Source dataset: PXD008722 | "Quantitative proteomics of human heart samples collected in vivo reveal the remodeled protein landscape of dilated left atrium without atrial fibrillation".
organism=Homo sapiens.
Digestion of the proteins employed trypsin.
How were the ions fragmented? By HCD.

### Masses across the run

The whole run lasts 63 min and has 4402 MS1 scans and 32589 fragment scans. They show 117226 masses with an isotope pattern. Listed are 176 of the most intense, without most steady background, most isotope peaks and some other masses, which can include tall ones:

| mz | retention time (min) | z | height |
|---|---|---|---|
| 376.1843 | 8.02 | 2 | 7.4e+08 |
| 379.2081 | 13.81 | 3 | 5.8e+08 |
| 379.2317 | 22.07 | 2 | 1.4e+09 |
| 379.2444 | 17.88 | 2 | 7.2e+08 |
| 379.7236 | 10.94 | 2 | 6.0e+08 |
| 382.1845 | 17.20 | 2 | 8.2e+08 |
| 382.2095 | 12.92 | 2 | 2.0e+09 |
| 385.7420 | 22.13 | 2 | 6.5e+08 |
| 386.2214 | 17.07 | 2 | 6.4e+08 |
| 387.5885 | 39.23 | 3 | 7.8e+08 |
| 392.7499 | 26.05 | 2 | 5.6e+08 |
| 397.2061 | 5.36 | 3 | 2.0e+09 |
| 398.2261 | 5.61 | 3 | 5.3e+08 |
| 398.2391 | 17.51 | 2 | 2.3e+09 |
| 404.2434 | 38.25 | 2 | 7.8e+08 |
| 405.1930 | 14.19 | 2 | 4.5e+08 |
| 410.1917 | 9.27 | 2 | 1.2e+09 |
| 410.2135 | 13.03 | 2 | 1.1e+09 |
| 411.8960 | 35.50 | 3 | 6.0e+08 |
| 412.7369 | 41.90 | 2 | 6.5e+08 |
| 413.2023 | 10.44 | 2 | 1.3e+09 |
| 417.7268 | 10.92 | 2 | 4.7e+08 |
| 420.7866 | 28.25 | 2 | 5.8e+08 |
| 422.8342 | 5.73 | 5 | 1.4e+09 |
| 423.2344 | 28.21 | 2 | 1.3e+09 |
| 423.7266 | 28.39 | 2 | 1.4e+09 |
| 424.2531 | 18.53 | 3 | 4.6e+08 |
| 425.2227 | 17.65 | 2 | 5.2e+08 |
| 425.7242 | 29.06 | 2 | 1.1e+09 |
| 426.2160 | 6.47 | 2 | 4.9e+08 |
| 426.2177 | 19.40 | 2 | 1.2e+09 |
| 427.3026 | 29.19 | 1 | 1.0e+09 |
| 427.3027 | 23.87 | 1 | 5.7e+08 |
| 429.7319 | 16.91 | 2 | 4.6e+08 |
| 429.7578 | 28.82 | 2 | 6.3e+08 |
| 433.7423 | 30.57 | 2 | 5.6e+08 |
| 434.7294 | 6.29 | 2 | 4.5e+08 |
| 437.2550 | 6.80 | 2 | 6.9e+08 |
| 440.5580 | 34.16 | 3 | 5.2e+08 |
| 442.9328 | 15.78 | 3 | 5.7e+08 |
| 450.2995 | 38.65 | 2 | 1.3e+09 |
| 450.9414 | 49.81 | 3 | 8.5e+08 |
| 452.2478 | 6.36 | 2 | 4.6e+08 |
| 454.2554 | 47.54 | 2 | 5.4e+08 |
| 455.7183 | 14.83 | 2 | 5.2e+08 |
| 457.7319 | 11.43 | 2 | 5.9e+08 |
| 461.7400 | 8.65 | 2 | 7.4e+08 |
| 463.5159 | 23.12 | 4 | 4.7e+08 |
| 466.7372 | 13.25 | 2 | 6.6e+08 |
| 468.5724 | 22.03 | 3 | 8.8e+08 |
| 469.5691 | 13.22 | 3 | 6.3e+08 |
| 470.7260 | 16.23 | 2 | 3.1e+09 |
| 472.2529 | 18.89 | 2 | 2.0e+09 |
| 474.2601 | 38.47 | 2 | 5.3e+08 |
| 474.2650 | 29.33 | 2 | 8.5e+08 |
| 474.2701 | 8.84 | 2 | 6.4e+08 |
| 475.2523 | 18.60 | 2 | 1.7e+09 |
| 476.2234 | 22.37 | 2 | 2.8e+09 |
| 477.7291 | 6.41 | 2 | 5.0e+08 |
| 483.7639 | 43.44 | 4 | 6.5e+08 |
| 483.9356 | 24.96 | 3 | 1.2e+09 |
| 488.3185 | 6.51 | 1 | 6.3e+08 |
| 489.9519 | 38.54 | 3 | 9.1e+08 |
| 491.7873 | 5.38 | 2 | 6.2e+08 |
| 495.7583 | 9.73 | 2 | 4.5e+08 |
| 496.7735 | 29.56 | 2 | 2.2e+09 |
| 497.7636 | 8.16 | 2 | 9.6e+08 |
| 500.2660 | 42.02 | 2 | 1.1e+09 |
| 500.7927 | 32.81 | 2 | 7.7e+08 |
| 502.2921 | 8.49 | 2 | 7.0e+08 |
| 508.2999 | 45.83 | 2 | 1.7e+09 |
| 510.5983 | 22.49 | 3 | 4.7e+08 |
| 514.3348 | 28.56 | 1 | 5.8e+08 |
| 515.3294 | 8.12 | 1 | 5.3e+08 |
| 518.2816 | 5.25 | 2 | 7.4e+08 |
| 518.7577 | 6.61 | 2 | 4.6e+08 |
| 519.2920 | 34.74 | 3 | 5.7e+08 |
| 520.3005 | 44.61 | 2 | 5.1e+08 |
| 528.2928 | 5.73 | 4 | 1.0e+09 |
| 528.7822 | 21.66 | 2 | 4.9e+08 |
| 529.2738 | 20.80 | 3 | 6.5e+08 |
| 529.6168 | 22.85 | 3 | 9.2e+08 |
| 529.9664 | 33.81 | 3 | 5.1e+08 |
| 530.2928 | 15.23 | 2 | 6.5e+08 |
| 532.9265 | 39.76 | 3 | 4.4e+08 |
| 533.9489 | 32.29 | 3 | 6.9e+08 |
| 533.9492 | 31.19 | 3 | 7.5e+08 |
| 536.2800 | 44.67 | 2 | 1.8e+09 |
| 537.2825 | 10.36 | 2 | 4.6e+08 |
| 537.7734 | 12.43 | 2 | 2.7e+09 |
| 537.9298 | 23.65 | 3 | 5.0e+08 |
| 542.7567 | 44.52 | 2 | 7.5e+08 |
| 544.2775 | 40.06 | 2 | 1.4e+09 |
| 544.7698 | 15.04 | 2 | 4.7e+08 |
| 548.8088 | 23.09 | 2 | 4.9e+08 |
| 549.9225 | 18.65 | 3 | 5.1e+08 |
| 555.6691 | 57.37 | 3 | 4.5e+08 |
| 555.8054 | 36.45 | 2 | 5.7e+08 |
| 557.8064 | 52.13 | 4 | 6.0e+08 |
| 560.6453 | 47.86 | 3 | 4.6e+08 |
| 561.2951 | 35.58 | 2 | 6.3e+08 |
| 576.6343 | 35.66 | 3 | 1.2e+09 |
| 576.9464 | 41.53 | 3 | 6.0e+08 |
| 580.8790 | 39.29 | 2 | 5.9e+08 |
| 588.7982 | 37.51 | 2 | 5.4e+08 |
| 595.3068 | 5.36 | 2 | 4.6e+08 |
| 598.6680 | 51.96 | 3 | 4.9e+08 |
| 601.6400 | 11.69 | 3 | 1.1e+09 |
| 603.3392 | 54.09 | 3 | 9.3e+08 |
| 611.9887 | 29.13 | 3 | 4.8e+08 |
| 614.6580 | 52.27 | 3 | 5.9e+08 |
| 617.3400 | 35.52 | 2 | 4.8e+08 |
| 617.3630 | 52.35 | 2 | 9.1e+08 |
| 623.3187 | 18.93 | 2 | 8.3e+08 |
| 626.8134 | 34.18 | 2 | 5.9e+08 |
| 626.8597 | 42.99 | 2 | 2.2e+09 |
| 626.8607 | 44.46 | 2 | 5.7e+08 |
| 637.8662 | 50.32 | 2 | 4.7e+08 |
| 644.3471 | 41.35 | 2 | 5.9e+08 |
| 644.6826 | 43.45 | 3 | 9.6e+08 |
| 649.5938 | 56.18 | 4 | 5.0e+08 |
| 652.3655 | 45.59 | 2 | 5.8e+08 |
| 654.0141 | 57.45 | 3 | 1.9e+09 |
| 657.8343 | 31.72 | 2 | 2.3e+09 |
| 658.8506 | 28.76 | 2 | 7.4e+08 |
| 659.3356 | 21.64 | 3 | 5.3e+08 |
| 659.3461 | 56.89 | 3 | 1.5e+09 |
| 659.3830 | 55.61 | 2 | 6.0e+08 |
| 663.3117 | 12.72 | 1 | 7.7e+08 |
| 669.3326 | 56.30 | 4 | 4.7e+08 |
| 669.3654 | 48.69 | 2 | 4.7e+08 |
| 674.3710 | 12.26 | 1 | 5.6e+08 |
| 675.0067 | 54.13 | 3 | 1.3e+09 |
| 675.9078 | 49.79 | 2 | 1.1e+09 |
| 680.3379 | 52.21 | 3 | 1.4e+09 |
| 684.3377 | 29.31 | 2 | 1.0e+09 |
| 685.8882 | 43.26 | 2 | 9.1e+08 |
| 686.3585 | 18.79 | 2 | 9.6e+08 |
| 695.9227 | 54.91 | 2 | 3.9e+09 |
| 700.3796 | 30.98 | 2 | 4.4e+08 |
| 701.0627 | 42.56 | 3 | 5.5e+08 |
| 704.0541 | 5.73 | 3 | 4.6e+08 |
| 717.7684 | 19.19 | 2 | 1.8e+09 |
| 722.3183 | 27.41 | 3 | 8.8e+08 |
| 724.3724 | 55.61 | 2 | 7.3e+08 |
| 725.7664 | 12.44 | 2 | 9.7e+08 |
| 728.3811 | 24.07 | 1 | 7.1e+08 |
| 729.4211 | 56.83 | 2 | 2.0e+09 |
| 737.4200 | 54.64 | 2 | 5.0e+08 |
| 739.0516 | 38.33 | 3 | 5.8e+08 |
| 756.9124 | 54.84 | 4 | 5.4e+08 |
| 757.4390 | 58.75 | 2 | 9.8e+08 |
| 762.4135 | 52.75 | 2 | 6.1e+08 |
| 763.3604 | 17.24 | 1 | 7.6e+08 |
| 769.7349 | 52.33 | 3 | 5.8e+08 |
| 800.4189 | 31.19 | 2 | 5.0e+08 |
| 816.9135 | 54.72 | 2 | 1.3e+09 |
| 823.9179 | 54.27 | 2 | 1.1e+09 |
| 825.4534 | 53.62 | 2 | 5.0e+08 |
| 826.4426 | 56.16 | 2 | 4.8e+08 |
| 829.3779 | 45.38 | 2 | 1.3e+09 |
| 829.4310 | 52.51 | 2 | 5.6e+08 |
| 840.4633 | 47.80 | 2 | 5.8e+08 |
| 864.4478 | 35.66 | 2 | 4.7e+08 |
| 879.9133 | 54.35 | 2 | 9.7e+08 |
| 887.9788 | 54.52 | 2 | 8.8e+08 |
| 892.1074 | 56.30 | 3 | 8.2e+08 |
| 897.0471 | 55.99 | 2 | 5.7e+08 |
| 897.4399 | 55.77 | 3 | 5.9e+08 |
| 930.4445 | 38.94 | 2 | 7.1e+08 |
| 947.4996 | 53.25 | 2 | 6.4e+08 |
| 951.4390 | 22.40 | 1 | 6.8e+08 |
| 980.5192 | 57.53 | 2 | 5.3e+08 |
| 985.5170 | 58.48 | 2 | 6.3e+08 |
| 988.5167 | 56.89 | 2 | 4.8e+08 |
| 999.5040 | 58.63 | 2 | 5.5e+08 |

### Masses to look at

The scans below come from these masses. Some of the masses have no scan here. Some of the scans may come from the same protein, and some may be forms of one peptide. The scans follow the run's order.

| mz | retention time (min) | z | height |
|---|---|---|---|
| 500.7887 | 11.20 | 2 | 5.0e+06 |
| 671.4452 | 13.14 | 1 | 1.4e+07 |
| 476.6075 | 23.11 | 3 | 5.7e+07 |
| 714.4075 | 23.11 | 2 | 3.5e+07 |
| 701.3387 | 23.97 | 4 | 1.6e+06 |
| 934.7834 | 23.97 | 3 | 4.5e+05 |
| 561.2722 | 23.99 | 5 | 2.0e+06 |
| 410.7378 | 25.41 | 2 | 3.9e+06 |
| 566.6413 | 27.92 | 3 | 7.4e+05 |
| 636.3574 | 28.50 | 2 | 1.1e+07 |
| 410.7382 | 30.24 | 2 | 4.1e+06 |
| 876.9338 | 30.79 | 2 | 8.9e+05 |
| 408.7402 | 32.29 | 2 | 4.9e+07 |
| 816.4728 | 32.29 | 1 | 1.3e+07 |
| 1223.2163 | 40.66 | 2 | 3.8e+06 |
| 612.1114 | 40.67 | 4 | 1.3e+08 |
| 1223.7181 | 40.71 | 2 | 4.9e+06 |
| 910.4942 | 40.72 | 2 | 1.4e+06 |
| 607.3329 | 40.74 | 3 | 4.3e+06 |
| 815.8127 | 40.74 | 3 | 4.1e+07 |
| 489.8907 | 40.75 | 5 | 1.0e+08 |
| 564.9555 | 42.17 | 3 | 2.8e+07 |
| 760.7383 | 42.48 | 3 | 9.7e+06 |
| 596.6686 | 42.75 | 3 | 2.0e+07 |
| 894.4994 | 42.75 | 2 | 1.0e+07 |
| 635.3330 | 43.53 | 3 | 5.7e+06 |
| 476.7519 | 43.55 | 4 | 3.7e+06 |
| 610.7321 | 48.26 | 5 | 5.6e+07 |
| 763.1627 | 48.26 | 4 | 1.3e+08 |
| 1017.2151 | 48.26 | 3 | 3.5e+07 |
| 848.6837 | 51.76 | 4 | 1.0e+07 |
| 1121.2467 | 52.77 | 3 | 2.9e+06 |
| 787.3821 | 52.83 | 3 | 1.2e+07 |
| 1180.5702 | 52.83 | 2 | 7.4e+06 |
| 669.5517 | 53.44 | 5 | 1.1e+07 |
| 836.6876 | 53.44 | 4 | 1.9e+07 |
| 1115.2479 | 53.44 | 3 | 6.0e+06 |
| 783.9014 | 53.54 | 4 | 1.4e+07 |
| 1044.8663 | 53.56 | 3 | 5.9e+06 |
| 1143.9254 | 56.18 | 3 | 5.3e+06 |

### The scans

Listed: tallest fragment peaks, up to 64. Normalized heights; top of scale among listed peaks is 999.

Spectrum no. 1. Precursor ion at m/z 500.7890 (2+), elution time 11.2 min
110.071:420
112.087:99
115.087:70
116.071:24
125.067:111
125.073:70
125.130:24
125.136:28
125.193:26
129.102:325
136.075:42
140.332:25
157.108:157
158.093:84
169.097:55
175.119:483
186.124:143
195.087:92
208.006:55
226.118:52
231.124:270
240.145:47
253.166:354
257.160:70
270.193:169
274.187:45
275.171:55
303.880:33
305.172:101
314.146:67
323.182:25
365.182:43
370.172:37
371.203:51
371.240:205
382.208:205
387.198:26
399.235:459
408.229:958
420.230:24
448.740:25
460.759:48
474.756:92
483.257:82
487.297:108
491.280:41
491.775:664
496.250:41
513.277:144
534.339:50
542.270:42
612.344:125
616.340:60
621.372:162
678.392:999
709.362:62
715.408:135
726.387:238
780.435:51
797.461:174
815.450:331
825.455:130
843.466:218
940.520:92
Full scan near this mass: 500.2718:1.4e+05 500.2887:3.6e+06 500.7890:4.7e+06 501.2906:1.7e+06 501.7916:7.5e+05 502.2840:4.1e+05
Candidates:
1. GKHGSFLVR, 95%
Marked peaks: y_1 +R (175.119); y_2 +V (274.187); y_4 +FL (534.339); y_5 +S (621.372); y_6 +G (678.392); y_7 +H (815.450); y_7++ (408.229); b_2 +GK (186.124); b_3 +H (323.182); y_1-H2O (157.108); y_1-NH3 (158.093); y_2-NH3 (257.160); b_2-NH3 (169.097); b_3-H2O (305.172); internal HG (195.087); H immonium (110.071); R-NH3 immonium (112.087)
Likely co-fragmented peptide: RQVEVNVR (2+, m/z 500.29): y_4 (487.297); b_4 (513.277); b_5 (612.344); y_5 (616.340); y_6 (715.408); b_6 (726.387); b_7 (825.455); y_7 (843.466)

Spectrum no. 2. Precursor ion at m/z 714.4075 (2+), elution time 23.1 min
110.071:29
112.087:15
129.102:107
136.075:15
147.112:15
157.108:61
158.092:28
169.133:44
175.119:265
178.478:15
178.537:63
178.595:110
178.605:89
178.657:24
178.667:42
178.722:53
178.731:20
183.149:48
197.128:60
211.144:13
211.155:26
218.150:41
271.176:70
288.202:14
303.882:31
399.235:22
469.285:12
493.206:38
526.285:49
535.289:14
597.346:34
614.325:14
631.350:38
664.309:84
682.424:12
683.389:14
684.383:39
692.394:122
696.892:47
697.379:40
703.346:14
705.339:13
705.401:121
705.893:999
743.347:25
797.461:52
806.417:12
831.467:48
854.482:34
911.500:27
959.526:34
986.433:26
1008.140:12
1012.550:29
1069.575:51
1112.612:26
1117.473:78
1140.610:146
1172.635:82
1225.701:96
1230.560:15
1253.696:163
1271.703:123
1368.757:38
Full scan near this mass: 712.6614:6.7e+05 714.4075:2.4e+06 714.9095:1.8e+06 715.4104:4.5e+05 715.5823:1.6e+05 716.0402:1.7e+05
Candidates:
1. RVGGVQSLGGTGALR, 99%
Marked peaks: y_1 +R (175.119); y_2 +L (288.202); y_7 (631.350); y_9 +SL (831.467); y_10 +Q (959.526); y_13 +GGV (1172.635); y_14 +V (1271.703); b_5 (469.285); b_6 +Q (597.346); b_7 +S (684.383); b_8 +L (797.461); b_8++ (399.235); b_9 +G (854.482); b_10 +G (911.500); b_11 +T (1012.550); b_12 +G (1069.575); b_12++ (535.289); b_13 +A (1140.610); b_14 +L (1253.696); y_1-H2O (157.108); y_1-NH3 (158.092); y_2-NH3 (271.176); y_7-NH3 (614.325); b_12-H2O++ (526.285); a_13 (1112.612); a_14 (1225.701); parent-H2O++ (705.401); parent-NH3++ (705.893); R-NH3 immonium (112.087)

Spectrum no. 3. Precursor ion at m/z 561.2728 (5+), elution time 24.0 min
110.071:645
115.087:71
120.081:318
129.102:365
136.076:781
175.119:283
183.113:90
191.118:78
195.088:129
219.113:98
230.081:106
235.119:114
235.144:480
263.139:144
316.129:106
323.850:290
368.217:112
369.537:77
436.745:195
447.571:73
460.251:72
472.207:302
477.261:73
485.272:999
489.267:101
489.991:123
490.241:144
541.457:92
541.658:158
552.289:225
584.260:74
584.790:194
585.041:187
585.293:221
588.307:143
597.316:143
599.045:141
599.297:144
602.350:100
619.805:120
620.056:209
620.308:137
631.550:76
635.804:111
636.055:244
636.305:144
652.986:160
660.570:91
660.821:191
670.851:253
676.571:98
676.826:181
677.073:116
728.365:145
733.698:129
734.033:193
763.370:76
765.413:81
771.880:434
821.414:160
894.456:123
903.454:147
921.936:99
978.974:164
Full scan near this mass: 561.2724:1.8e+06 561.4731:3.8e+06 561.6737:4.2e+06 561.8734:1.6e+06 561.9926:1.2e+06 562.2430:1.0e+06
Candidates:
1. VYM(ox)GHGGKPW(diox)VSDFSHPHYLAGRR, 85%
Marked peaks: y_1 +R (175.119); y_6++ (368.217); y_7++ +H (436.745); y_8++ +P (485.272); y_8+++ (323.850); y_9+++ +H (369.537); y_10++ +S (597.316); y_11++ +F (670.851); y_11+++ (447.571); y_12++ +D (728.365); y_13++ +S (771.880); y_14++ +V (821.414); y_16++ +PW(diox) (978.974); y_16+++ (652.986); y_19+++ +GGK (733.698); y_23^5 (541.457); b_2 +VY (263.139); y_10-H2O++ (588.307); y_13-NH3++ (763.370); y_15-NH3++ (921.936); a_2 (235.144); internal GH (195.088); internal HP (235.119); internal PW(diox) (316.129); H immonium (110.071); F immonium (120.081); Y immonium (136.076); y_23^5 13C (541.658); y_19+++ 13C (734.033)

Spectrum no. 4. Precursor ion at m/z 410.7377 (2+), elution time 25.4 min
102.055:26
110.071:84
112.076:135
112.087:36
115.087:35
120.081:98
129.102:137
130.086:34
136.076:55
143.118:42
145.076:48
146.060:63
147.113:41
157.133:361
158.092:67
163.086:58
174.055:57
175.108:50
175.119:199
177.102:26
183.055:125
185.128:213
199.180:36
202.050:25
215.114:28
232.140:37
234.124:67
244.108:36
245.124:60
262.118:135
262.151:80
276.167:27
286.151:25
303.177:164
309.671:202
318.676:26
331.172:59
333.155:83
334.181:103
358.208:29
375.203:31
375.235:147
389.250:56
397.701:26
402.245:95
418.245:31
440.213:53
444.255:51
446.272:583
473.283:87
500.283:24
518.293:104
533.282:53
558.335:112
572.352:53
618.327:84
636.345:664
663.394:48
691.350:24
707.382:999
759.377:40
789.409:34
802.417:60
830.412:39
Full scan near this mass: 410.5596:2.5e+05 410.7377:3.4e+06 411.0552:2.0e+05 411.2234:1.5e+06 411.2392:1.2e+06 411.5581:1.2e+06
Candidates:
1. IAW(kyn)ALSR, 90%
Marked peaks: y_1 +R (175.119); y_2 +S (262.151); y_3 +L (375.235); y_4 +A (446.272); y_5 +W(kyn) (636.345); y_5++ (318.676); y_6 +A (707.382); b_2 +IA (185.128); b_3 +W(kyn) (375.203); y_1-NH3 (158.092); y_2-NH3 (245.124); y_3-NH3 (358.208); y_5-H2O++ (309.671); a_2 (157.133); internal AW(kyn)-CO (234.124); internal AW(kyn) (262.118); internal AW(kyn)A (333.155); R-NH3 immonium (112.087)

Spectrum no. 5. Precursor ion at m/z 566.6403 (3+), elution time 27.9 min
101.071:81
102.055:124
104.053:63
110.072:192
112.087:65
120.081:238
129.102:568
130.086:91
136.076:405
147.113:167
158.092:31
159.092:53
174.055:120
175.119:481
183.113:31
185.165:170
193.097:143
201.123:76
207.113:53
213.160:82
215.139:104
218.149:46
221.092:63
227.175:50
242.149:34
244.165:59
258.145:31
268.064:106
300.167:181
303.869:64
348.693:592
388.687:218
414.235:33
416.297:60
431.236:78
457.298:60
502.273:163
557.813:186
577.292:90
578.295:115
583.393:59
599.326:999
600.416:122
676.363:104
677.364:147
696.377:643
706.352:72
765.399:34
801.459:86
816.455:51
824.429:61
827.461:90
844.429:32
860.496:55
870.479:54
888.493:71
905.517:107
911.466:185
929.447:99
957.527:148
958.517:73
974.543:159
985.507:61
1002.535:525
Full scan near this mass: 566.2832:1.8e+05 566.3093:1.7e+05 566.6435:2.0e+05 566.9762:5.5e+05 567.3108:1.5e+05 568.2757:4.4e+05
Candidates:
1. IVRITW(diox)SNPPAQGAR, 90%
Marked peaks: y_1 +R (175.119); y_4 +QGA (431.236); y_5 +A (502.273); y_6 +P (599.326); y_6++ (300.167); y_7 +P (696.377); y_7++ (348.693); b_2 +IV (213.160); b_5 +RIT (583.393); b_6 +W(diox) (801.459); b_7 +S (888.493); b_8 +N (1002.535); y_1-NH3 (158.092); b_7-H2O (870.479); b_8-NH3 (985.507); a_2 (185.165); a_7 (860.496); a_8 (974.543); internal IT (215.139); Q immonium (101.071); R-NH3 immonium (112.087); W immonium (159.092)

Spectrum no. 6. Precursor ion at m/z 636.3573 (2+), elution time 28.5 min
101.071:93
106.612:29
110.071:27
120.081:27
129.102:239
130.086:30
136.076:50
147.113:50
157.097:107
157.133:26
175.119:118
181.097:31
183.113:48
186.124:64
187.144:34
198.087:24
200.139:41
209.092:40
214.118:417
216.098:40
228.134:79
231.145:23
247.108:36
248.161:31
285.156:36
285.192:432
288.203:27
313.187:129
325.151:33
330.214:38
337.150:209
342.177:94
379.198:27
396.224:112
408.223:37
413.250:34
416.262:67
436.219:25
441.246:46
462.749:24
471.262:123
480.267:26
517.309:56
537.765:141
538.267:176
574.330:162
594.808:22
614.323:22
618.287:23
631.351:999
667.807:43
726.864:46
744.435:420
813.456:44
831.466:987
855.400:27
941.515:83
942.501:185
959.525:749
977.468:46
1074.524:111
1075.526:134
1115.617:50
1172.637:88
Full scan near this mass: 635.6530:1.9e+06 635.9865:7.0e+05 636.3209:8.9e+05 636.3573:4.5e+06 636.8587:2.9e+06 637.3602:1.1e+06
Relative to scan 2, the neutral mass is about 156.10 Da lighter. The peaks in common include that scan's y_1, y_2, y_7, y_9, y_10 and y_13. Shifted by that mass: scan 2's b_5 to 313.187 (b_4 here), b_6 to 441.246 (b_5 here), y_14 to 1115.617 (y_12 here).
Candidates:
1. VGGVQSLGGTGALR, 99%
Marked peaks: y_1 +R (175.119); y_2 +L (288.203); y_4 +GA (416.262); y_5 +T (517.309); y_6 +G (574.330); y_7 +G (631.351); y_8 +L (744.435); y_9 +S (831.466); y_10 +Q (959.525); y_10++ (480.267); y_12 +GV (1115.617); y_13 +G (1172.637); b_2 +VG (157.097); b_3 +G (214.118); b_4 +V (313.187); b_5 +Q (441.246); y_7-NH3 (614.323); y_9-H2O (813.456); y_10-H2O (941.515); y_10-NH3 (942.501); y_10-H2O++ (471.262); a_2 (129.102); a_3 (186.124); a_4 (285.192); a_5 (413.250); internal QS-H2O (198.087); internal VQ-CO (200.139); internal QS (216.098); internal VQ (228.134); internal GVQ (285.156); internal GGVQ (342.177); Q immonium (101.071)

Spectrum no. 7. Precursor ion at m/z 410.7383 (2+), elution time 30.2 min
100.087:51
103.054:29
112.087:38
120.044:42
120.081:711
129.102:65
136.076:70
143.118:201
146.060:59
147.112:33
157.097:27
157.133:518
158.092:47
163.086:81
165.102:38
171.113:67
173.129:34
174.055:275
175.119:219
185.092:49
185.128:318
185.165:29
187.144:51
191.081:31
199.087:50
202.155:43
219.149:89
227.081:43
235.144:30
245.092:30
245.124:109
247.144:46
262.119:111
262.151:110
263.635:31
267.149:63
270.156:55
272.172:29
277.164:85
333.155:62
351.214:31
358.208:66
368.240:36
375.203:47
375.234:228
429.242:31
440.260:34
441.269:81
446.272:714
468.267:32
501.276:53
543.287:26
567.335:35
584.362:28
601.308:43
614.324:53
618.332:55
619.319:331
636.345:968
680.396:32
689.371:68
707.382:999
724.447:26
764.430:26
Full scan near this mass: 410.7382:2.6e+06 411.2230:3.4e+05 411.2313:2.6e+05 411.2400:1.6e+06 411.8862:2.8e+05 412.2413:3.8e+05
The same precursor as scan 4, but 5 min later. Shared peaks include that scan's b_2, b_3, y_1, y_2, y_3, y_4, y_5 and y_6.
Candidates:
1. IAW(kyn)ALSR, 90%
Marked peaks: y_1 +R (175.119); y_2 +S (262.151); y_3 +L (375.234); y_4 +A (446.272); y_5 +W(kyn) (636.345); y_6 +A (707.382); b_2 +IA (185.128); b_3 +W(kyn) (375.203); y_1-NH3 (158.092); y_2-NH3 (245.124); y_3-NH3 (358.208); y_4-NH3 (429.242); y_5-H2O (618.332); y_5-NH3 (619.319); y_6-H2O (689.371); a_2 (157.133); internal AW(kyn) (262.119); internal AW(kyn)A (333.155); R-NH3 immonium (112.087)

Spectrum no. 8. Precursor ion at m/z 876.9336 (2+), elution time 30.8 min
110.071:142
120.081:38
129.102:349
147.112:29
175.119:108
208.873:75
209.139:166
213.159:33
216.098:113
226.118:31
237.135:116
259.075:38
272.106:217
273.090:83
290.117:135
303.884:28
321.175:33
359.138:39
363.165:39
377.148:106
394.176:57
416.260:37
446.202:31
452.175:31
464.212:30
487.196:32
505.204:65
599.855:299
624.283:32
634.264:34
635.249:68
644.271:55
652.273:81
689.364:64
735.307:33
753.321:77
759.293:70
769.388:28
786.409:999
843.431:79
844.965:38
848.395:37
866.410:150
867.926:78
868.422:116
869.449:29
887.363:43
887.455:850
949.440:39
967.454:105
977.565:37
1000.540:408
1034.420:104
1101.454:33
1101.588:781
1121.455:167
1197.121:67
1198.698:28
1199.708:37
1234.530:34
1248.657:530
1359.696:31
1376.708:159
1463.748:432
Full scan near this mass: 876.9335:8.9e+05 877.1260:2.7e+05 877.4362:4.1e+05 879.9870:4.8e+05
Candidates: unidentified

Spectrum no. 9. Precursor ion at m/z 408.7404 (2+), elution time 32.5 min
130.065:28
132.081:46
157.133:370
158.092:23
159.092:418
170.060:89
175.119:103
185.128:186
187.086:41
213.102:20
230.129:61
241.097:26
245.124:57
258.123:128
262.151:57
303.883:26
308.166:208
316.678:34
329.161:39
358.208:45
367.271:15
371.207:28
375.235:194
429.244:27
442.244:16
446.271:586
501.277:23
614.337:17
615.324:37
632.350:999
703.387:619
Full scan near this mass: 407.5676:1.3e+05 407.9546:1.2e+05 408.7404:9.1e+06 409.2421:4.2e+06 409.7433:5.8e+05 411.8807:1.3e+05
Against scan 4, the neutral mass is about 3.99 Da lighter. The peaks in common include that scan's b_2, y_1, y_2, y_3 and y_4. Moved by the same mass, divided by the ion's charge: that scan's b_3 to 371.207, y_5 to 632.350, y_5++ to 316.678, y_6 to 703.387.
Candidates:
1. IAWALSR, 99%
Marked peaks: y_1 +R (175.119); y_2 +S (262.151); y_3 +L (375.235); y_4 +A (446.271); y_5 +W (632.350); y_5++ (316.678); y_6 +A (703.387); b_2 +IA (185.128); b_3 +W (371.207); b_4 +A (442.244); y_1-NH3 (158.092); y_2-NH3 (245.124); y_3-NH3 (358.208); y_4-NH3 (429.244); y_5-H2O (614.337); y_5-NH3 (615.324); y_5-NH3++ (308.166); a_2 (157.133); internal AW-CO (230.129); internal AW (258.123); internal AWA (329.161); W immonium (159.092)

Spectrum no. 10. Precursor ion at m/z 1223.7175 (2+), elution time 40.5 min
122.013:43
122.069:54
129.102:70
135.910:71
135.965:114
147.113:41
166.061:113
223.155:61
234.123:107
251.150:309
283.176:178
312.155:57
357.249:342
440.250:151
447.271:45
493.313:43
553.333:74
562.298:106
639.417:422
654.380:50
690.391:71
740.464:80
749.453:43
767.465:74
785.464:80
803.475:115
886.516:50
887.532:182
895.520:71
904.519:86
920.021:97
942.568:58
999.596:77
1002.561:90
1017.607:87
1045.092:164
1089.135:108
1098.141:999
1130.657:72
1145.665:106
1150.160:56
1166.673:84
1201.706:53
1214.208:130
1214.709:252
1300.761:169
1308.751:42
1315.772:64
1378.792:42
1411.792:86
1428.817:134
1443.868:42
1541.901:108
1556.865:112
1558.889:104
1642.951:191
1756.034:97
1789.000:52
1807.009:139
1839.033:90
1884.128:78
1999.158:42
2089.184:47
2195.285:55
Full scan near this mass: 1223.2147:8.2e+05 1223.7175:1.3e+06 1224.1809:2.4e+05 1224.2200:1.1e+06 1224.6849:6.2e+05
Candidates:
1. IHPVDKLTIQGLKDFTPGKPLK as its M+1 isotope, 99%
Marked peaks: y_1 +K (147.113); y_3 +PL (357.249); y_6 +PGK (639.417); y_7 +T (740.464); y_8 +F (887.532); y_9 +D (1002.561); y_10 +K (1130.657); y_12 +GL (1300.761); y_13 +Q (1428.817); y_14 +I (1541.901); y_15 +T (1642.951); y_16 +L (1756.034); y_17 +K (1884.128); y_17++ (942.568); y_18 +D (1999.158); y_20 +PV (2195.285); y_20++ (1098.141); y_21++ +H (1166.673); b_2 +IH (251.150); b_4 +PV (447.271); b_5 +D (562.298); b_6 +K (690.391); b_7 +L (803.475); b_8 +T (904.519); b_9 +I (1017.607); b_10 +Q (1145.665); b_12 +GL (1315.772); b_13 +K (1443.868); b_14 +D (1558.889); b_16 +FT (1807.009); b_19 +PGK (2089.184); b_19++ (1045.092); b_21++ +PL (1150.160); y_1-H2O (129.102); y_13-NH3 (1411.792); y_20-H2O++ (1089.135); b_7-H2O (785.464); b_8-H2O (886.516); b_9-H2O (999.596); b_16-H2O (1789.000); a_2 (223.155); parent-H2O++ (1214.208); parent-NH3++ (1214.709); internal PGK (283.176); internal PVD (312.155); internal PVDK (440.250); internal PGKPL (493.313); internal PVDKL (553.333); internal PVDKLT (654.380)

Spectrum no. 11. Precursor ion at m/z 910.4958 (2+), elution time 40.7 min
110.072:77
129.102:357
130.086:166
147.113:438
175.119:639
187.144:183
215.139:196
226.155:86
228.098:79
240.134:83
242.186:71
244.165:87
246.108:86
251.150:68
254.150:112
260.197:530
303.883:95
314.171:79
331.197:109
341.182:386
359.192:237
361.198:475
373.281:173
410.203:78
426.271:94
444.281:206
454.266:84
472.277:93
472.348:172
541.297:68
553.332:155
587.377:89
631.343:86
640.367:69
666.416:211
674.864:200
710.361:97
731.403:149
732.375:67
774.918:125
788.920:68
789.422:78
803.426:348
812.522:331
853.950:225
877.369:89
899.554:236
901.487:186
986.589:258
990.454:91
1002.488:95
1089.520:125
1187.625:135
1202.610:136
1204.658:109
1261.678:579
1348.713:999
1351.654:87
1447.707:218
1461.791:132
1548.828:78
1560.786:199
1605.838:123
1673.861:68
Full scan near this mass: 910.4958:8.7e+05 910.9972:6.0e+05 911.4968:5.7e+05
Candidates:
1. LTGSLSGW(diox)SSPKDVILK, 90%
Marked peaks: y_1 +K (147.113); y_2 +L (260.197); y_3 +I (373.281); y_4 +V (472.348); y_5 +D (587.377); y_7 +PK (812.522); y_8 +S (899.554); y_9 +S (986.589); y_10 +W(diox) (1204.658); y_11 +G (1261.678); y_11++ (631.343); y_12 +S (1348.713); y_12++ (674.864); y_13 +L (1461.791); y_13++ (731.403); y_14 +S (1548.828); y_14++ (774.918); y_15 +G (1605.838); y_15++ (803.426); y_16++ +T (853.950); b_2 +LT (215.139); b_4 +GS (359.192); b_5 +L (472.277); b_14 (1447.707); b_15 +I (1560.786); b_16 +L (1673.861); y_1-H2O (129.102); y_1-NH3 (130.086); y_2-H2O (242.186); y_10-NH3 (1187.625); b_3-H2O (254.150); b_4-H2O (341.182); b_5-H2O (454.266); b_6-H2O (541.297); b_10-H2O (990.454); a_2 (187.144); a_3 (244.165); a_4 (331.197); a_5 (444.281); parent-H2O++ (901.487); internal PK (226.155); internal TGS-H2O (228.098); internal TGS (246.108); internal PKDVI (553.332); internal PKDVIL (666.416)

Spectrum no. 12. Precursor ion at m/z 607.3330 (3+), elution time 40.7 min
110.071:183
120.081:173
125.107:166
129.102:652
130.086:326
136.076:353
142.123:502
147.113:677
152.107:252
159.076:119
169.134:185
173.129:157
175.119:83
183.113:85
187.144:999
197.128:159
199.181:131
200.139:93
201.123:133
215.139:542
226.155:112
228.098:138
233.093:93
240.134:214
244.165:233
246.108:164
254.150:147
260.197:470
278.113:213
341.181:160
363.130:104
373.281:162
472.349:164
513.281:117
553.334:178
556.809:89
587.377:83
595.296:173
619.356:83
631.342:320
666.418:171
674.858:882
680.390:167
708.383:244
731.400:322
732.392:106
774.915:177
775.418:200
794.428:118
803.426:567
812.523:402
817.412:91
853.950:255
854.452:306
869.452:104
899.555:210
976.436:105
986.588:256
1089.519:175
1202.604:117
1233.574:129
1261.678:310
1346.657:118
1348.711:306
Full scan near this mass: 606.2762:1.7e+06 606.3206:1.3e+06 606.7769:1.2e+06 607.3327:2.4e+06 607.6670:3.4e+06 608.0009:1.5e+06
The same neutral mass as scan 11, at another charge and at about the same time. Shared peaks include that scan's y_11, y_11++, y_12, y_12++, y_13++, y_14++, y_15++ and y_16++.
Candidates:
1. LTGSLSGW(diox)SSPKDVILK, 90%
Marked peaks: y_1 +K (147.113); y_2 +L (260.197); y_3 +I (373.281); y_3++ (187.144); y_4 +V (472.349); y_5 +D (587.377); y_7 +PK (812.523); y_8 +S (899.555); y_9 +S (986.588); y_11 +GW(diox) (1261.678); y_11++ (631.342); y_12 +S (1348.711); y_12++ (674.858); y_13++ +L (731.400); y_14++ +S (774.915); y_15++ +G (803.426); y_16++ +T (853.950); b_2 +LT (215.139); y_1-H2O (129.102); y_1-NH3 (130.086); y_15-H2O++ (794.428); b_2-H2O (197.128); b_3-H2O (254.150); b_4-H2O (341.181); a_3 (244.165); internal TG (159.076); internal SL-CO (173.129); internal SL-H2O (183.113); internal SL (201.123); internal PK (226.155); internal TGS-H2O (228.098); internal TGS (246.108); internal SGW(diox) (363.130); internal PKDVI (553.334); internal PKDVIL (666.418); y_14++ 13C (775.418); y_16++ 13C (854.452)

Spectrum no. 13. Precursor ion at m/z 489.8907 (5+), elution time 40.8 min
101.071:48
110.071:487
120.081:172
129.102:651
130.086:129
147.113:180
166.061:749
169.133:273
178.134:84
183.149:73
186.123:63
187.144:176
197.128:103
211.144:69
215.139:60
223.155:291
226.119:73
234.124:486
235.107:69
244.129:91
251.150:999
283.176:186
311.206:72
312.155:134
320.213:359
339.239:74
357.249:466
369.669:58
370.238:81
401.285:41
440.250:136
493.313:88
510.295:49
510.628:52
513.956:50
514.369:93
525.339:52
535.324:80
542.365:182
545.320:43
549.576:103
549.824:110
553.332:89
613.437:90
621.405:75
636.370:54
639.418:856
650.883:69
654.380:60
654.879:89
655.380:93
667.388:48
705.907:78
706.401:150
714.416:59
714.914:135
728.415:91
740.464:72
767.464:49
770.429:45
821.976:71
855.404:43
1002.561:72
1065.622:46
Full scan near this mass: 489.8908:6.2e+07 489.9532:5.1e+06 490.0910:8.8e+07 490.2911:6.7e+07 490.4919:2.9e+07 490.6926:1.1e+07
Candidates:
1. IHPVDKLTIQGLKDFTPGKPLK, 90%
Marked peaks: y_1 +K (147.113); y_3 +PL (357.249); y_5 +GK (542.365); y_6 +P (639.418); y_6++ (320.213); y_7 +T (740.464); y_9 +DF (1002.561); y_12++ +GLK (650.883); y_13++ +Q (714.914); y_15++ +TI (821.976); b_2 +IH (251.150); y_1-H2O (129.102); y_1-NH3 (130.086); y_3-H2O (339.239); y_5-NH3 (525.339); y_13-H2O++ (705.907); y_13-NH3++ (706.401); a_2 (223.155); internal PV-CO (169.133); internal PL-CO (183.149); internal GK (186.123); internal LT-CO (187.144); internal PV (197.128); internal PL (211.144); internal LT (215.139); internal DK (244.129); internal PGK (283.176); internal PVD (312.155); internal PVDK (440.250); internal PGKPL (493.313); internal PVDKL (553.332); internal PVDKLT (654.380); Q immonium (101.071); H immonium (110.071); F immonium (120.081)
Likely co-fragmented peptide: RHPDYSVVLLLR (3+, m/z 489.95): y_3 (401.285); y_4 (514.369); y_5 (613.437); b_7 (855.404)

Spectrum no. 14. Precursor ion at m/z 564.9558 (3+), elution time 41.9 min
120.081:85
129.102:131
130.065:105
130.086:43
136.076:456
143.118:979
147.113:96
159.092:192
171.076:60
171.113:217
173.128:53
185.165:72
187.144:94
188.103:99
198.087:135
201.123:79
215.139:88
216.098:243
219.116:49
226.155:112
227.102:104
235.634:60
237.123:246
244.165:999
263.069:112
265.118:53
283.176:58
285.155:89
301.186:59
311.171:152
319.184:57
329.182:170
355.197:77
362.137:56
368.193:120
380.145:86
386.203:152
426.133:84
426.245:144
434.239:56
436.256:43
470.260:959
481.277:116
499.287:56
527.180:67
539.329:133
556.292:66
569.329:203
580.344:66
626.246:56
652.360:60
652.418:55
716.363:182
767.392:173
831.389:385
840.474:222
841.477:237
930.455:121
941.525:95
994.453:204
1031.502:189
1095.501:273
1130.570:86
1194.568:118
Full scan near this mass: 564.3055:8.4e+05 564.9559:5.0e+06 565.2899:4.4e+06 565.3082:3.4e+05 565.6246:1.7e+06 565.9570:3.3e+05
Candidates:
1. GINTLVTYDM(ox)VPEPK, 99%
Marked peaks: y_1 +K (147.113); y_2 +P (244.165); y_4 +PE (470.260); y_4++ (235.634); y_5 +V (569.329); y_6 +M(ox) (716.363); y_7 +D (831.389); y_8 +Y (994.453); y_9 +T (1095.501); y_10 +V (1194.568); b_2 +GI (171.113); b_3 +N (285.155); b_4 +T (386.203); b_5 +L (499.287); y_1-H2O (129.102); y_1-NH3 (130.086); y_2-H2O (226.155); y_3-H2O (355.197); y_7-CH4SO (767.392); y_8-CH4SO (930.455); y_9-CH4SO (1031.502); y_10-CH4SO (1130.570); b_4-H2O (368.193); b_5-H2O (481.277); b_6-H2O (580.344); a_2 (143.118); internal VT-CO (173.128); internal TL-CO (187.144); internal NT-CO (188.103); internal NT-H2O (198.087); internal VT (201.123); internal TL (215.139); internal NT (216.098); internal PE (227.102); internal TY-CO (237.123); internal DM(ox) (263.069); internal TY (265.118); internal INT-H2O (311.171); internal INT (329.182); internal DM(ox)V (362.137); internal TYD (380.145); internal YDM(ox) (426.133); internal TYDM(ox) (527.180); Y immonium (136.076)

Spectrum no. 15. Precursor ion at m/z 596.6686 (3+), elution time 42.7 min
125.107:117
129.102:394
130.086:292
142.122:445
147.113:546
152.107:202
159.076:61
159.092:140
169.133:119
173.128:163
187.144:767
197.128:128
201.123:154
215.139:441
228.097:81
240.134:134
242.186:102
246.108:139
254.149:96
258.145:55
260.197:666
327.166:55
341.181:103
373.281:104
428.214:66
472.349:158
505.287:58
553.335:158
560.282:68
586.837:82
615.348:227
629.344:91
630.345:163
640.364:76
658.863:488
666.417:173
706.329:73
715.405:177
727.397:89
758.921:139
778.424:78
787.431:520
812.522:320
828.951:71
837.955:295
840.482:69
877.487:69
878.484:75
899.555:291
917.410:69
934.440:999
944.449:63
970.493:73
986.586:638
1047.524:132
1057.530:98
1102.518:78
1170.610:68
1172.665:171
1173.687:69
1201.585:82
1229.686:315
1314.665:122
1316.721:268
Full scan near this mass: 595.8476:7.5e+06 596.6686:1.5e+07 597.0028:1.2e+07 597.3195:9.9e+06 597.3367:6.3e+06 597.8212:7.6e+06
Against scan 11, this peptide measures about 31.99 Da lighter. Shared peaks include that scan's b_2, y_1, y_2, y_3, y_4, y_7, y_8 and y_9. Shifted by that mass, divided by the ion's charge: scan 11's y_10 to 1172.665, y_11 to 1229.686, y_11++ to 615.348, y_12 to 1316.721, y_12++ to 658.863.
Candidates:
1. LTGSLSGWSSPKDVILK, 99%
Marked peaks: y_1 +K (147.113); y_2 +L (260.197); y_3 +I (373.281); y_3++ (187.144); y_4 +V (472.349); y_7 +PKD (812.522); y_8 +S (899.555); y_9 +S (986.586); y_10 +W (1172.665); y_10++ (586.837); y_11 +G (1229.686); y_11++ (615.348); y_12 +S (1316.721); y_12++ (658.863); y_13++ +L (715.405); y_14++ +S (758.921); y_15++ +G (787.431); y_16++ +T (837.955); b_2 +LT (215.139); y_1-H2O (129.102); y_1-NH3 (130.086); y_2-H2O (242.186); y_15-H2O++ (778.424); y_16-H2O++ (828.951); b_2-H2O (197.128); b_3-H2O (254.149); b_4-H2O (341.181); internal TG (159.076); internal SL-CO (173.128); internal SL (201.123); internal TGS-H2O (228.097); internal GSL-H2O (240.134); internal TGS (246.108); internal GSL (258.145); internal SPKD (428.214); internal PKDVI (553.335); internal PKDVIL (666.417); W immonium (159.092)

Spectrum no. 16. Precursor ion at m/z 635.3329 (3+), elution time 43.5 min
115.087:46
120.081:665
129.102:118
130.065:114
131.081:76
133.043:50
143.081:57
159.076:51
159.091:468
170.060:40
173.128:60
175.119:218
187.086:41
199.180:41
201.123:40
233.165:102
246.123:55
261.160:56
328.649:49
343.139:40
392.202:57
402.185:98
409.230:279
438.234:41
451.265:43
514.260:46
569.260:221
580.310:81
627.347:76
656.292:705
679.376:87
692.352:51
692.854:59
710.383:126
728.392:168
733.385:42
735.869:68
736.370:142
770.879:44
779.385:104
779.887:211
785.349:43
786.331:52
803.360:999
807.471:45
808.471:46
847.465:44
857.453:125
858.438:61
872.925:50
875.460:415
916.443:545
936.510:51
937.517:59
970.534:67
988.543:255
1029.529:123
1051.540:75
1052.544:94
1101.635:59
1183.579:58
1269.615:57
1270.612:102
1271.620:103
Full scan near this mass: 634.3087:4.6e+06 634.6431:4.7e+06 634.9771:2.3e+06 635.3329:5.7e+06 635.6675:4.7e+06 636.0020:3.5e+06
Candidates:
1. AANKELTFLLFSC(cam)PHR, 99%
Marked peaks: y_1 +R (175.119); y_3 +PH (409.230); y_4 +C(cam) (569.260); y_5 +S (656.292); y_5++ (328.649); y_6 +F (803.360); y_6++ (402.185); y_7 +L (916.443); y_8 +L (1029.529); b_2 +AA (143.081); b_5 +NKE (514.260); b_6 +L (627.347); b_7 +T (728.392); b_8 +F (875.460); b_8++ (438.234); b_9 +L (988.543); b_10 +L (1101.635); y_3-NH3 (392.202); y_6-H2O (785.349); y_6-NH3 (786.331); b_7-H2O (710.383); b_8-H2O (857.453); b_8-NH3 (858.438); b_9-H2O (970.534); a_2 (115.087); a_8 (847.465); internal FL-CO (233.165); internal FL (261.160); F immonium (120.081); C(cam) immonium (133.043)
Likely co-fragmented peptide: ASWSSLSMDEKVELYR (3+, m/z 634.31): b_2 (159.076); y_3 (451.265); y_4 (580.310); y_5 (679.376); y_6 (807.471); y_7 (936.510); y_8 (1051.540); y_10 (1269.615)

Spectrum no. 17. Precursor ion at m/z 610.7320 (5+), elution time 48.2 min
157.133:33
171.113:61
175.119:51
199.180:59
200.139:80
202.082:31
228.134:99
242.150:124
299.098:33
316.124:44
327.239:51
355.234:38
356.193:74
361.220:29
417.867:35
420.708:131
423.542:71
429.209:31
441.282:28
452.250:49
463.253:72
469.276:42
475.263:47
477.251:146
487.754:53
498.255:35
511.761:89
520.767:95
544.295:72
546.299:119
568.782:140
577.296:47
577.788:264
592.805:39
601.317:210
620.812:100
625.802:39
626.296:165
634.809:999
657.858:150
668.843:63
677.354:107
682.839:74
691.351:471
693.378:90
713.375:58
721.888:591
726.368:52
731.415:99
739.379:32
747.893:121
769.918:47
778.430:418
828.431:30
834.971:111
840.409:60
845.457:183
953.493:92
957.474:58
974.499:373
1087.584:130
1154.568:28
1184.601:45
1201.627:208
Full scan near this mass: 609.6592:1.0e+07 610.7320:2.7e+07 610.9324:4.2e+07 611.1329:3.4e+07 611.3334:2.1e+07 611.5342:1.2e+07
Candidates:
1. FRGHLDNISNNLLIGAINIENGKANSVR, 99%
Marked peaks: y_1 +R (175.119); y_3 +SV (361.220); y_4 +N (475.263); y_5 +A (546.299); y_7 +GK (731.415); y_8 +N (845.457); y_9 +E (974.499); y_9++ (487.754); y_10 +I (1087.584); y_10++ (544.295); y_11 +N (1201.627); y_11++ (601.317); y_12++ +I (657.858); y_13++ +A (693.378); y_14++ +G (721.888); y_15++ +I (778.430); y_16++ +L (834.971); b_4 (498.255); b_6 +LD (726.368); b_7 +N (840.409); b_7++ (420.708); b_8 +I (953.493); b_8++ (477.251); b_9++ +S (520.767); b_10 +N (1154.568); b_10++ (577.788); b_11++ +N (634.809); b_11+++ (423.542); b_12++ +L (691.351); b_13++ +L (747.893); y_8-NH3 (828.431); y_9-NH3 (957.474); y_11-NH3 (1184.601); y_11-NH3++ (592.805); y_14-NH3++ (713.375); y_15-NH3++ (769.918); b_9-H2O++ (511.761); b_10-H2O++ (568.782); b_11-H2O++ (625.802); b_11-NH3++ (626.296); b_12-NH3++ (682.839); b_13-NH3++ (739.379); internal IG (171.113); internal KA (200.139); internal SN (202.082); internal NI (228.134); internal IGA (242.150); internal SNN (316.124); internal LIGA (355.234); internal GAIN (356.193); internal NISN (429.209)

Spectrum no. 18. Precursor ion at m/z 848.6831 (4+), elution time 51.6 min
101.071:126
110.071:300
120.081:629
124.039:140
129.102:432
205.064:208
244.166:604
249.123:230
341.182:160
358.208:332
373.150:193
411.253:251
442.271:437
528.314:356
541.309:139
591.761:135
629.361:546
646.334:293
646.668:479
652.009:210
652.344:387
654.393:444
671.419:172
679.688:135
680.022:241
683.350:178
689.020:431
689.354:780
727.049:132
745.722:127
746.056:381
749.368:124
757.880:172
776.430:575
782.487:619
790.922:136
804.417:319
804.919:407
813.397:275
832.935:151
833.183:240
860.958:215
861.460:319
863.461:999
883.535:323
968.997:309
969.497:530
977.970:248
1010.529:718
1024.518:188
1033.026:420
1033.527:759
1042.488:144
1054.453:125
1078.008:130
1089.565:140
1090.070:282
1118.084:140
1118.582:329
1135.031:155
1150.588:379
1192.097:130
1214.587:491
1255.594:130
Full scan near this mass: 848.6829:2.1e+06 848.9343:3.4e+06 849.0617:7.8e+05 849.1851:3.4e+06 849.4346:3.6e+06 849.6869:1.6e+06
Candidates:
1. ARLEALKTPGTW(diox)NHITDQIGM(ox)FSFTGLNPK, 80%
Marked peaks: y_2 +PK (244.166); y_3 +N (358.208); y_5 +GL (528.314); y_6 +T (629.361); y_7 +F (776.430); y_8 +S (863.461); y_9 +F (1010.529); y_11 +GM(ox) (1214.587); b_5 (541.309); b_6 +L (654.393); b_7 +K (782.487); b_8 +T (883.535); b_8++ (442.271); b_14++ (804.417); b_15++ +I (860.958); b_17++ +TD (968.997); b_17+++ (646.334); b_18++ +Q (1033.026); b_18+++ (689.020); b_19++ +I (1089.565); b_20++ +G (1118.084); b_20+++ (745.722); y_1-H2O (129.102); y_3-NH3 (341.182); y_11-CH4SO (1150.588); b_18-NH3++ (1024.518); internal GM(ox) (205.064); internal FT (249.123); Q immonium (101.071); H immonium (110.071); F immonium (120.081); b_17+++ 13C (646.668); b_18+++ 13C (689.354); b_14++ 13C (804.919); b_15++ 13C (861.460); b_17++ 13C (969.497); b_18++ 13C (1033.527); b_19++ 13C (1090.070); b_20++ 13C (1118.582)

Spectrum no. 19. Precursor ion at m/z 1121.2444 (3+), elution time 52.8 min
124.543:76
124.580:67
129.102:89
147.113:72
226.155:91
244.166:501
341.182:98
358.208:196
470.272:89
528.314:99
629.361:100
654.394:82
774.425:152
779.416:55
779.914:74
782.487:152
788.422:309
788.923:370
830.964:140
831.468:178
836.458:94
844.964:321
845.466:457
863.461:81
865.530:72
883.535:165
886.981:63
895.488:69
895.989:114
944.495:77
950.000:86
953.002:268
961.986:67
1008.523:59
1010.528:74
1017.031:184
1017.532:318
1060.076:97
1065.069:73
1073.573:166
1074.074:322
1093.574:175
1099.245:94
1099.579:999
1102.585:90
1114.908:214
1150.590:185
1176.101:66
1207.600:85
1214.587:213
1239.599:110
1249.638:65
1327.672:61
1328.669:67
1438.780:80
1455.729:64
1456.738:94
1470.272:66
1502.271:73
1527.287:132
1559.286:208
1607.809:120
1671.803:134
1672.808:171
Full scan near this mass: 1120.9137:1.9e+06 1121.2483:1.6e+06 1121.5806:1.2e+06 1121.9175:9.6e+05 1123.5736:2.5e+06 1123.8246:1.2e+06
Candidates:
1. ARLEALKTPGTWNHITDQ(deam)IGM(ox)FSFTGLNPK as its M+1 isotope, 65%
2. ARLEALKTPGTWNHITDQIGM(ox)FSFTGLNPK as its M+2 isotope, 25%
A deamidated peptide is hard to tell from a heavier isotope of the unmodified one.
Marked peaks, assuming the first: y_1 +K (147.113); y_2 +P (244.166); y_3 +N (358.208); y_5 +GL (528.314); y_6 +T (629.361); y_8 +SF (863.461); y_9 +F (1010.528); y_11 +GM(ox) (1214.587); y_12 +I (1327.672); y_22++ (1239.599); b_4 (470.272); b_6 +AL (654.394); b_7 +K (782.487); b_8 +T (883.535); b_13 (1438.780); b_14++ +H (788.422); b_15++ +I (844.964); b_16++ +T (895.488); b_17++ +D (953.002); b_18++ +Q(deam) (1017.532); b_19++ +I (1074.074); b_20++ +G (1102.585); b_21++ +M(ox) (1176.101); b_22++ +F (1249.638); b_28++ (1559.286); b_29++ +P (1607.809); y_1-H2O (129.102); y_2-H2O (226.155); y_3-NH3 (341.182); y_11-CH4SO (1150.590); y_22-CH4SO++ (1207.600); b_8-H2O (865.530); b_14-H2O++ (779.416); b_14-NH3++ (779.914); b_15-NH3++ (836.458); b_16-NH3++ (886.981); b_17-NH3++ (944.495); b_18-H2O++ (1008.523); b_19-H2O++ (1065.069); b_20-H2O++ (1093.574); parent-CH4SO+++ (1099.579); parent-H2O+++ (1114.908); b_14++ 13C (788.923); b_15++ 13C (845.466); b_16++ 13C (895.989); y_12 13C (1328.669)

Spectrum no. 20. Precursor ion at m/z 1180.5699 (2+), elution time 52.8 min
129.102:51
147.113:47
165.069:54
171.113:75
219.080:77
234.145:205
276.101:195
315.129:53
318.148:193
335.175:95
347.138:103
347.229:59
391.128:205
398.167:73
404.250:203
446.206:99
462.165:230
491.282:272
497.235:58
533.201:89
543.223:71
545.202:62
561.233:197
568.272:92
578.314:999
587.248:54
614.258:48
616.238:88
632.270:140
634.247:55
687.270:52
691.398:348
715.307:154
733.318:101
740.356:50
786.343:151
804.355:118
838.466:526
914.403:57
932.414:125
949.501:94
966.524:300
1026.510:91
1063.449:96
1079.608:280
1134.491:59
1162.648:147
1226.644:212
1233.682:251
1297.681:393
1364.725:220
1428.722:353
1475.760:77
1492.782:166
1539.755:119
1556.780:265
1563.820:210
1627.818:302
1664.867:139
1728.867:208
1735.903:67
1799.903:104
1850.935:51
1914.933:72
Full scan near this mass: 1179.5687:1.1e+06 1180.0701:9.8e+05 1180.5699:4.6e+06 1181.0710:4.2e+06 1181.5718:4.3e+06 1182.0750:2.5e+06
Candidates:
1. VAM(ox)QDATAQMAM(ox)LQFISSGLSK, 99%
Marked peaks: y_1 +K (147.113); y_2 +S (234.145); y_3 +L (347.229); y_4 +G (404.250); y_5 +S (491.282); y_6 +S (578.314); y_7 +I (691.398); y_8 +F (838.466); y_9 +Q (966.524); y_10 +L (1079.608); y_11 +M(ox) (1226.644); y_12 +A (1297.681); y_13 +M (1428.722); y_14 +Q (1556.780); y_15 +A (1627.818); y_16 +T (1728.867); y_17 +A (1799.903); y_18 +D (1914.933); b_2 +VA (171.113); b_3 +M(ox) (318.148); b_4 +Q (446.206); b_5 +D (561.233); b_6 +A (632.270); b_7 +T (733.318); b_8 +A (804.355); b_9 +Q (932.414); b_10 +M (1063.449); b_11 +A (1134.491); y_1-H2O (129.102); y_9-NH3 (949.501); y_11-CH4SO (1162.648); y_12-CH4SO (1233.682); y_13-CH4SO (1364.725); y_14-CH4SO (1492.782); y_14-NH3 (1539.755); y_15-CH4SO (1563.820); y_16-CH4SO (1664.867); y_17-CH4SO (1735.903); y_18-CH4SO (1850.935); b_5-CH4SO (497.235); b_5-H2O (543.223); b_6-CH4SO (568.272); b_6-H2O (614.258); b_7-H2O (715.307); b_8-CH4SO (740.356); b_8-H2O (786.343); b_9-H2O (914.403); internal AM(ox) (219.080); internal M(ox)Q (276.101); internal QDA (315.129); internal AM(ox)Q (347.138); internal M(ox)QD (391.128); internal AM(ox)QD (462.165)

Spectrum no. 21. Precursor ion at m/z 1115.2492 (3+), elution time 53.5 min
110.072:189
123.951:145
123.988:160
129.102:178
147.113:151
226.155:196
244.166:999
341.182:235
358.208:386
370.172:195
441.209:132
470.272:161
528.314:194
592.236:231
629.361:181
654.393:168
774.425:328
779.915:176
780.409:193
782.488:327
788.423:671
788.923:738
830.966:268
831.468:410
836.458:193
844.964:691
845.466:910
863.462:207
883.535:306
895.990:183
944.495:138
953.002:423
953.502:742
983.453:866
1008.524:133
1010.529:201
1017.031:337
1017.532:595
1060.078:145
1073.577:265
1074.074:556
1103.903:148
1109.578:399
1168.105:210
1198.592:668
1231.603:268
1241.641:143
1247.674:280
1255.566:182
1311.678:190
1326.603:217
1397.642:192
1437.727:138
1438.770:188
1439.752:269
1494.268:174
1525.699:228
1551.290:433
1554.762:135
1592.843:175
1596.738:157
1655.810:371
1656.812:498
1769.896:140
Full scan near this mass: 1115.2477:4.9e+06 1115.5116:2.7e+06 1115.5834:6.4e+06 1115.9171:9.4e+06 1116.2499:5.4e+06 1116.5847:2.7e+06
Candidates:
1. ARLEALKTPGTWNHITDQIGMFSFTGLNPK, 99%
Marked peaks: y_1 +K (147.113); y_2 +P (244.166); y_3 +N (358.208); y_5 +GL (528.314); y_6 +T (629.361); y_8 +SF (863.462); y_9 +F (1010.529); y_11 +GM (1198.592); y_12 +I (1311.678); y_14 +DQ (1554.762); y_15 +T (1655.810); y_26++ (1437.727); b_4 (470.272); b_6 +AL (654.393); b_7 +K (782.488); b_8 +T (883.535); b_13 (1438.770); b_14++ +H (788.423); b_15++ +I (844.964); b_17++ +TD (953.002); b_18++ +Q (1017.031); b_19++ +I (1073.577); y_1-H2O (129.102); y_2-H2O (226.155); y_3-NH3 (341.182); b_14-NH3++ (779.915); b_15-NH3++ (836.458); b_17-NH3++ (944.495); b_18-NH3++ (1008.524); parent-NH3+++ (1109.578); H immonium (110.072); b_14++ 13C (788.923); b_15++ 13C (845.466); b_17++ 13C (953.502); b_18++ 13C (1017.532); b_19++ 13C (1074.074); y_15 13C (1656.812)

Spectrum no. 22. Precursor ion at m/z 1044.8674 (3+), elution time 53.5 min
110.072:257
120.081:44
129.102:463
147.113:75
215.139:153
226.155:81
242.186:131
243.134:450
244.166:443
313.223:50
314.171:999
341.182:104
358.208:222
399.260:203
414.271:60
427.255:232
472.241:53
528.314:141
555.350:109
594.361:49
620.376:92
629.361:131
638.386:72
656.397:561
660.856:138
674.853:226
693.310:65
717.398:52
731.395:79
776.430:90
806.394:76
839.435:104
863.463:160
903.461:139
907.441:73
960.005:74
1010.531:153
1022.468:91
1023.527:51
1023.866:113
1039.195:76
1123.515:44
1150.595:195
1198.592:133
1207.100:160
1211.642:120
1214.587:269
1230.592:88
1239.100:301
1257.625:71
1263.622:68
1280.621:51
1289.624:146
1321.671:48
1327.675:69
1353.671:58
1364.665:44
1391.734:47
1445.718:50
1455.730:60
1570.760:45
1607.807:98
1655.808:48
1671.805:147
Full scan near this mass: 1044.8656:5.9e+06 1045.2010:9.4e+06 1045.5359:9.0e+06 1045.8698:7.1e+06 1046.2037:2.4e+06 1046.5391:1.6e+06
Compared with scan 21, the neutral mass is about 211.15 Da lighter. Recurring here: that scan's y_1, y_2, y_3, y_5, y_6, y_8 and y_9.
Candidates:
1. LEALKTPGTWNHITDQIGM(ox)FSFTGLNPK, 99%
Marked peaks: y_1 +K (147.113); y_2 +P (244.166); y_3 +N (358.208); y_5 +GL (528.314); y_6 +T (629.361); y_7 +F (776.430); y_8 +S (863.463); y_9 +F (1010.531); y_11 +GM(ox) (1214.587); y_12 +I (1327.675); y_13 +Q (1455.730); y_14 +D (1570.760); y_15 +T (1671.805); y_22++ (1239.100); y_23++ +T (1289.624); y_24++ +K (1353.671); b_2 +LE (243.134); b_3 +A (314.171); b_4 +L (427.255); b_5 +K (555.350); b_6 +T (656.397); b_11 (1211.642); b_12++ +H (674.853); b_13++ +I (731.395); b_15++ +TD (839.435); b_16++ +Q (903.461); b_17++ +I (960.005); y_1-H2O (129.102); y_2-H2O (226.155); y_3-NH3 (341.182); y_11-CH4SO (1150.595); y_13-CH4SO (1391.734); y_15-CH4SO (1607.807); y_22-CH4SO++ (1207.100); y_22-NH3++ (1230.592); y_23-CH4SO++ (1257.625); y_23-H2O++ (1280.621); y_24-CH4SO++ (1321.671); b_6-H2O (638.386); a_2 (215.139); a_4 (399.260); parent-CH4SO+++ (1023.527); parent-NH3+++ (1039.195); internal LK (242.186); internal ALK (313.223); internal ALKT (414.271); internal PGTWNH (693.310); H immonium (110.072); F immonium (120.081); parent-CH4SO+++ 13C (1023.866)

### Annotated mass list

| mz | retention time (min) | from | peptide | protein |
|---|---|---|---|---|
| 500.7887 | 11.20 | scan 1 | GKHGSFLVR | PTPN11 |
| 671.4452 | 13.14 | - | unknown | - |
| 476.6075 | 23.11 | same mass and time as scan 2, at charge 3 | RVGGVQSLGGTGALR | GOT1 |
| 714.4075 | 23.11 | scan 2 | RVGGVQSLGGTGALR | GOT1 |
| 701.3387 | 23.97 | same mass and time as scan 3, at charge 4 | VYM(ox)GHGGKPW(diox)VSDFSHPHYLAGRR | CNDP2 |
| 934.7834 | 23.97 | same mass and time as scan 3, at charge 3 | VYM(ox)GHGGKPW(diox)VSDFSHPHYLAGRR | CNDP2 |
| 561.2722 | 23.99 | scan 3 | VYM(ox)GHGGKPW(diox)VSDFSHPHYLAGRR | CNDP2 |
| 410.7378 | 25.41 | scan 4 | IAW(kyn)ALSR | GLO1 |
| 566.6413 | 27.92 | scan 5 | IVRITW(diox)SNPPAQGAR | GOT1 |
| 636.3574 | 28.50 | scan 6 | VGGVQSLGGTGALR | GOT1 |
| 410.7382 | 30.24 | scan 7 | IAW(kyn)ALSR | GLO1 |
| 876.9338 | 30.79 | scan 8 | unknown | - |
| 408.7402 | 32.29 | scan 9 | IAWALSR | GLO1 |
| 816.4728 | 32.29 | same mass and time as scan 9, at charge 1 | IAWALSR | GLO1 |
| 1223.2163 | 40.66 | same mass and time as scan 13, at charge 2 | IHPVDKLTIQGLKDFTPGKPLK | ACO2 |
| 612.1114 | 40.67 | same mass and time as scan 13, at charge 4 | IHPVDKLTIQGLKDFTPGKPLK | ACO2 |
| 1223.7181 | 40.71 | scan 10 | IHPVDKLTIQGLKDFTPGKPLK as its M+1 isotope | ACO2 |
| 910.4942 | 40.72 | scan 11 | LTGSLSGW(diox)SSPKDVILK | ACO2 |
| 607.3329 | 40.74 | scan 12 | LTGSLSGW(diox)SSPKDVILK | ACO2 |
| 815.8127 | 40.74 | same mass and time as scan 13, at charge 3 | IHPVDKLTIQGLKDFTPGKPLK | ACO2 |
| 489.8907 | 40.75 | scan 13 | IHPVDKLTIQGLKDFTPGKPLK | ACO2 |
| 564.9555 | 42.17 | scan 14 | GINTLVTYDM(ox)VPEPK | COX5A |
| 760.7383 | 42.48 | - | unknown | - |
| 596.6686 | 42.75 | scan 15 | LTGSLSGWSSPKDVILK | ACO2 |
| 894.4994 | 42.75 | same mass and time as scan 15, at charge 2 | LTGSLSGWSSPKDVILK | ACO2 |
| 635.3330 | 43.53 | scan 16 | AANKELTFLLFSC(cam)PHR | FCGRT |
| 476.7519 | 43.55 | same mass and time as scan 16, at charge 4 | AANKELTFLLFSC(cam)PHR | FCGRT |
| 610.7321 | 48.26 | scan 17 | FRGHLDNISNNLLIGAINIENGKANSVR | ACO2 |
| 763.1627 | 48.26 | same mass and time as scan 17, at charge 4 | FRGHLDNISNNLLIGAINIENGKANSVR | ACO2 |
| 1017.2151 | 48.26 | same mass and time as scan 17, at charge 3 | FRGHLDNISNNLLIGAINIENGKANSVR | ACO2 |
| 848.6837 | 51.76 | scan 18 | ARLEALKTPGTW(diox)NHITDQIGM(ox)FSFTGLNPK (uncertain) | GOT1, if the peptide is right |
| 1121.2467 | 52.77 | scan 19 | ARLEALKTPGTWNHITDQ(deam)IGM(ox)FSFTGLNPK as its M+1 isotope (uncertain) | GOT1 |
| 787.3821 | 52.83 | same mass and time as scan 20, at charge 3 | VAM(ox)QDATAQMAM(ox)LQFISSGLSK | ACO2 |
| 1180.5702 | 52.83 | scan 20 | VAM(ox)QDATAQMAM(ox)LQFISSGLSK | ACO2 |
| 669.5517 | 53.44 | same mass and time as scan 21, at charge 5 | ARLEALKTPGTWNHITDQIGMFSFTGLNPK | GOT1 |
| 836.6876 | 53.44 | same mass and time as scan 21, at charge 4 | ARLEALKTPGTWNHITDQIGMFSFTGLNPK | GOT1 |
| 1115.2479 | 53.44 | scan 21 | ARLEALKTPGTWNHITDQIGMFSFTGLNPK | GOT1 |
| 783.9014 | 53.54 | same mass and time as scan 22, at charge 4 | LEALKTPGTWNHITDQIGM(ox)FSFTGLNPK | GOT1 |
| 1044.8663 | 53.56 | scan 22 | LEALKTPGTWNHITDQIGM(ox)FSFTGLNPK | GOT1 |
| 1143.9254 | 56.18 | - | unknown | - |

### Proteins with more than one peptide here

- Scans 2, 5, 6, 19, 21 and 22: 5 peptides of Aspartate aminotransferase, cytoplasmic (GOT1, P17174). These scans cover residues 100-114, 291-305 and 340-369 of its 413 residues. Scan 18 may belong here too.
- Scans 10, 11, 12, 13, 15, 17 and 20: 4 peptides of Aconitate hydratase, mitochondrial (ACO2, Q99798). These scans cover residues 96-117, 234-250, 606-633 and 718-739 of its 780 residues.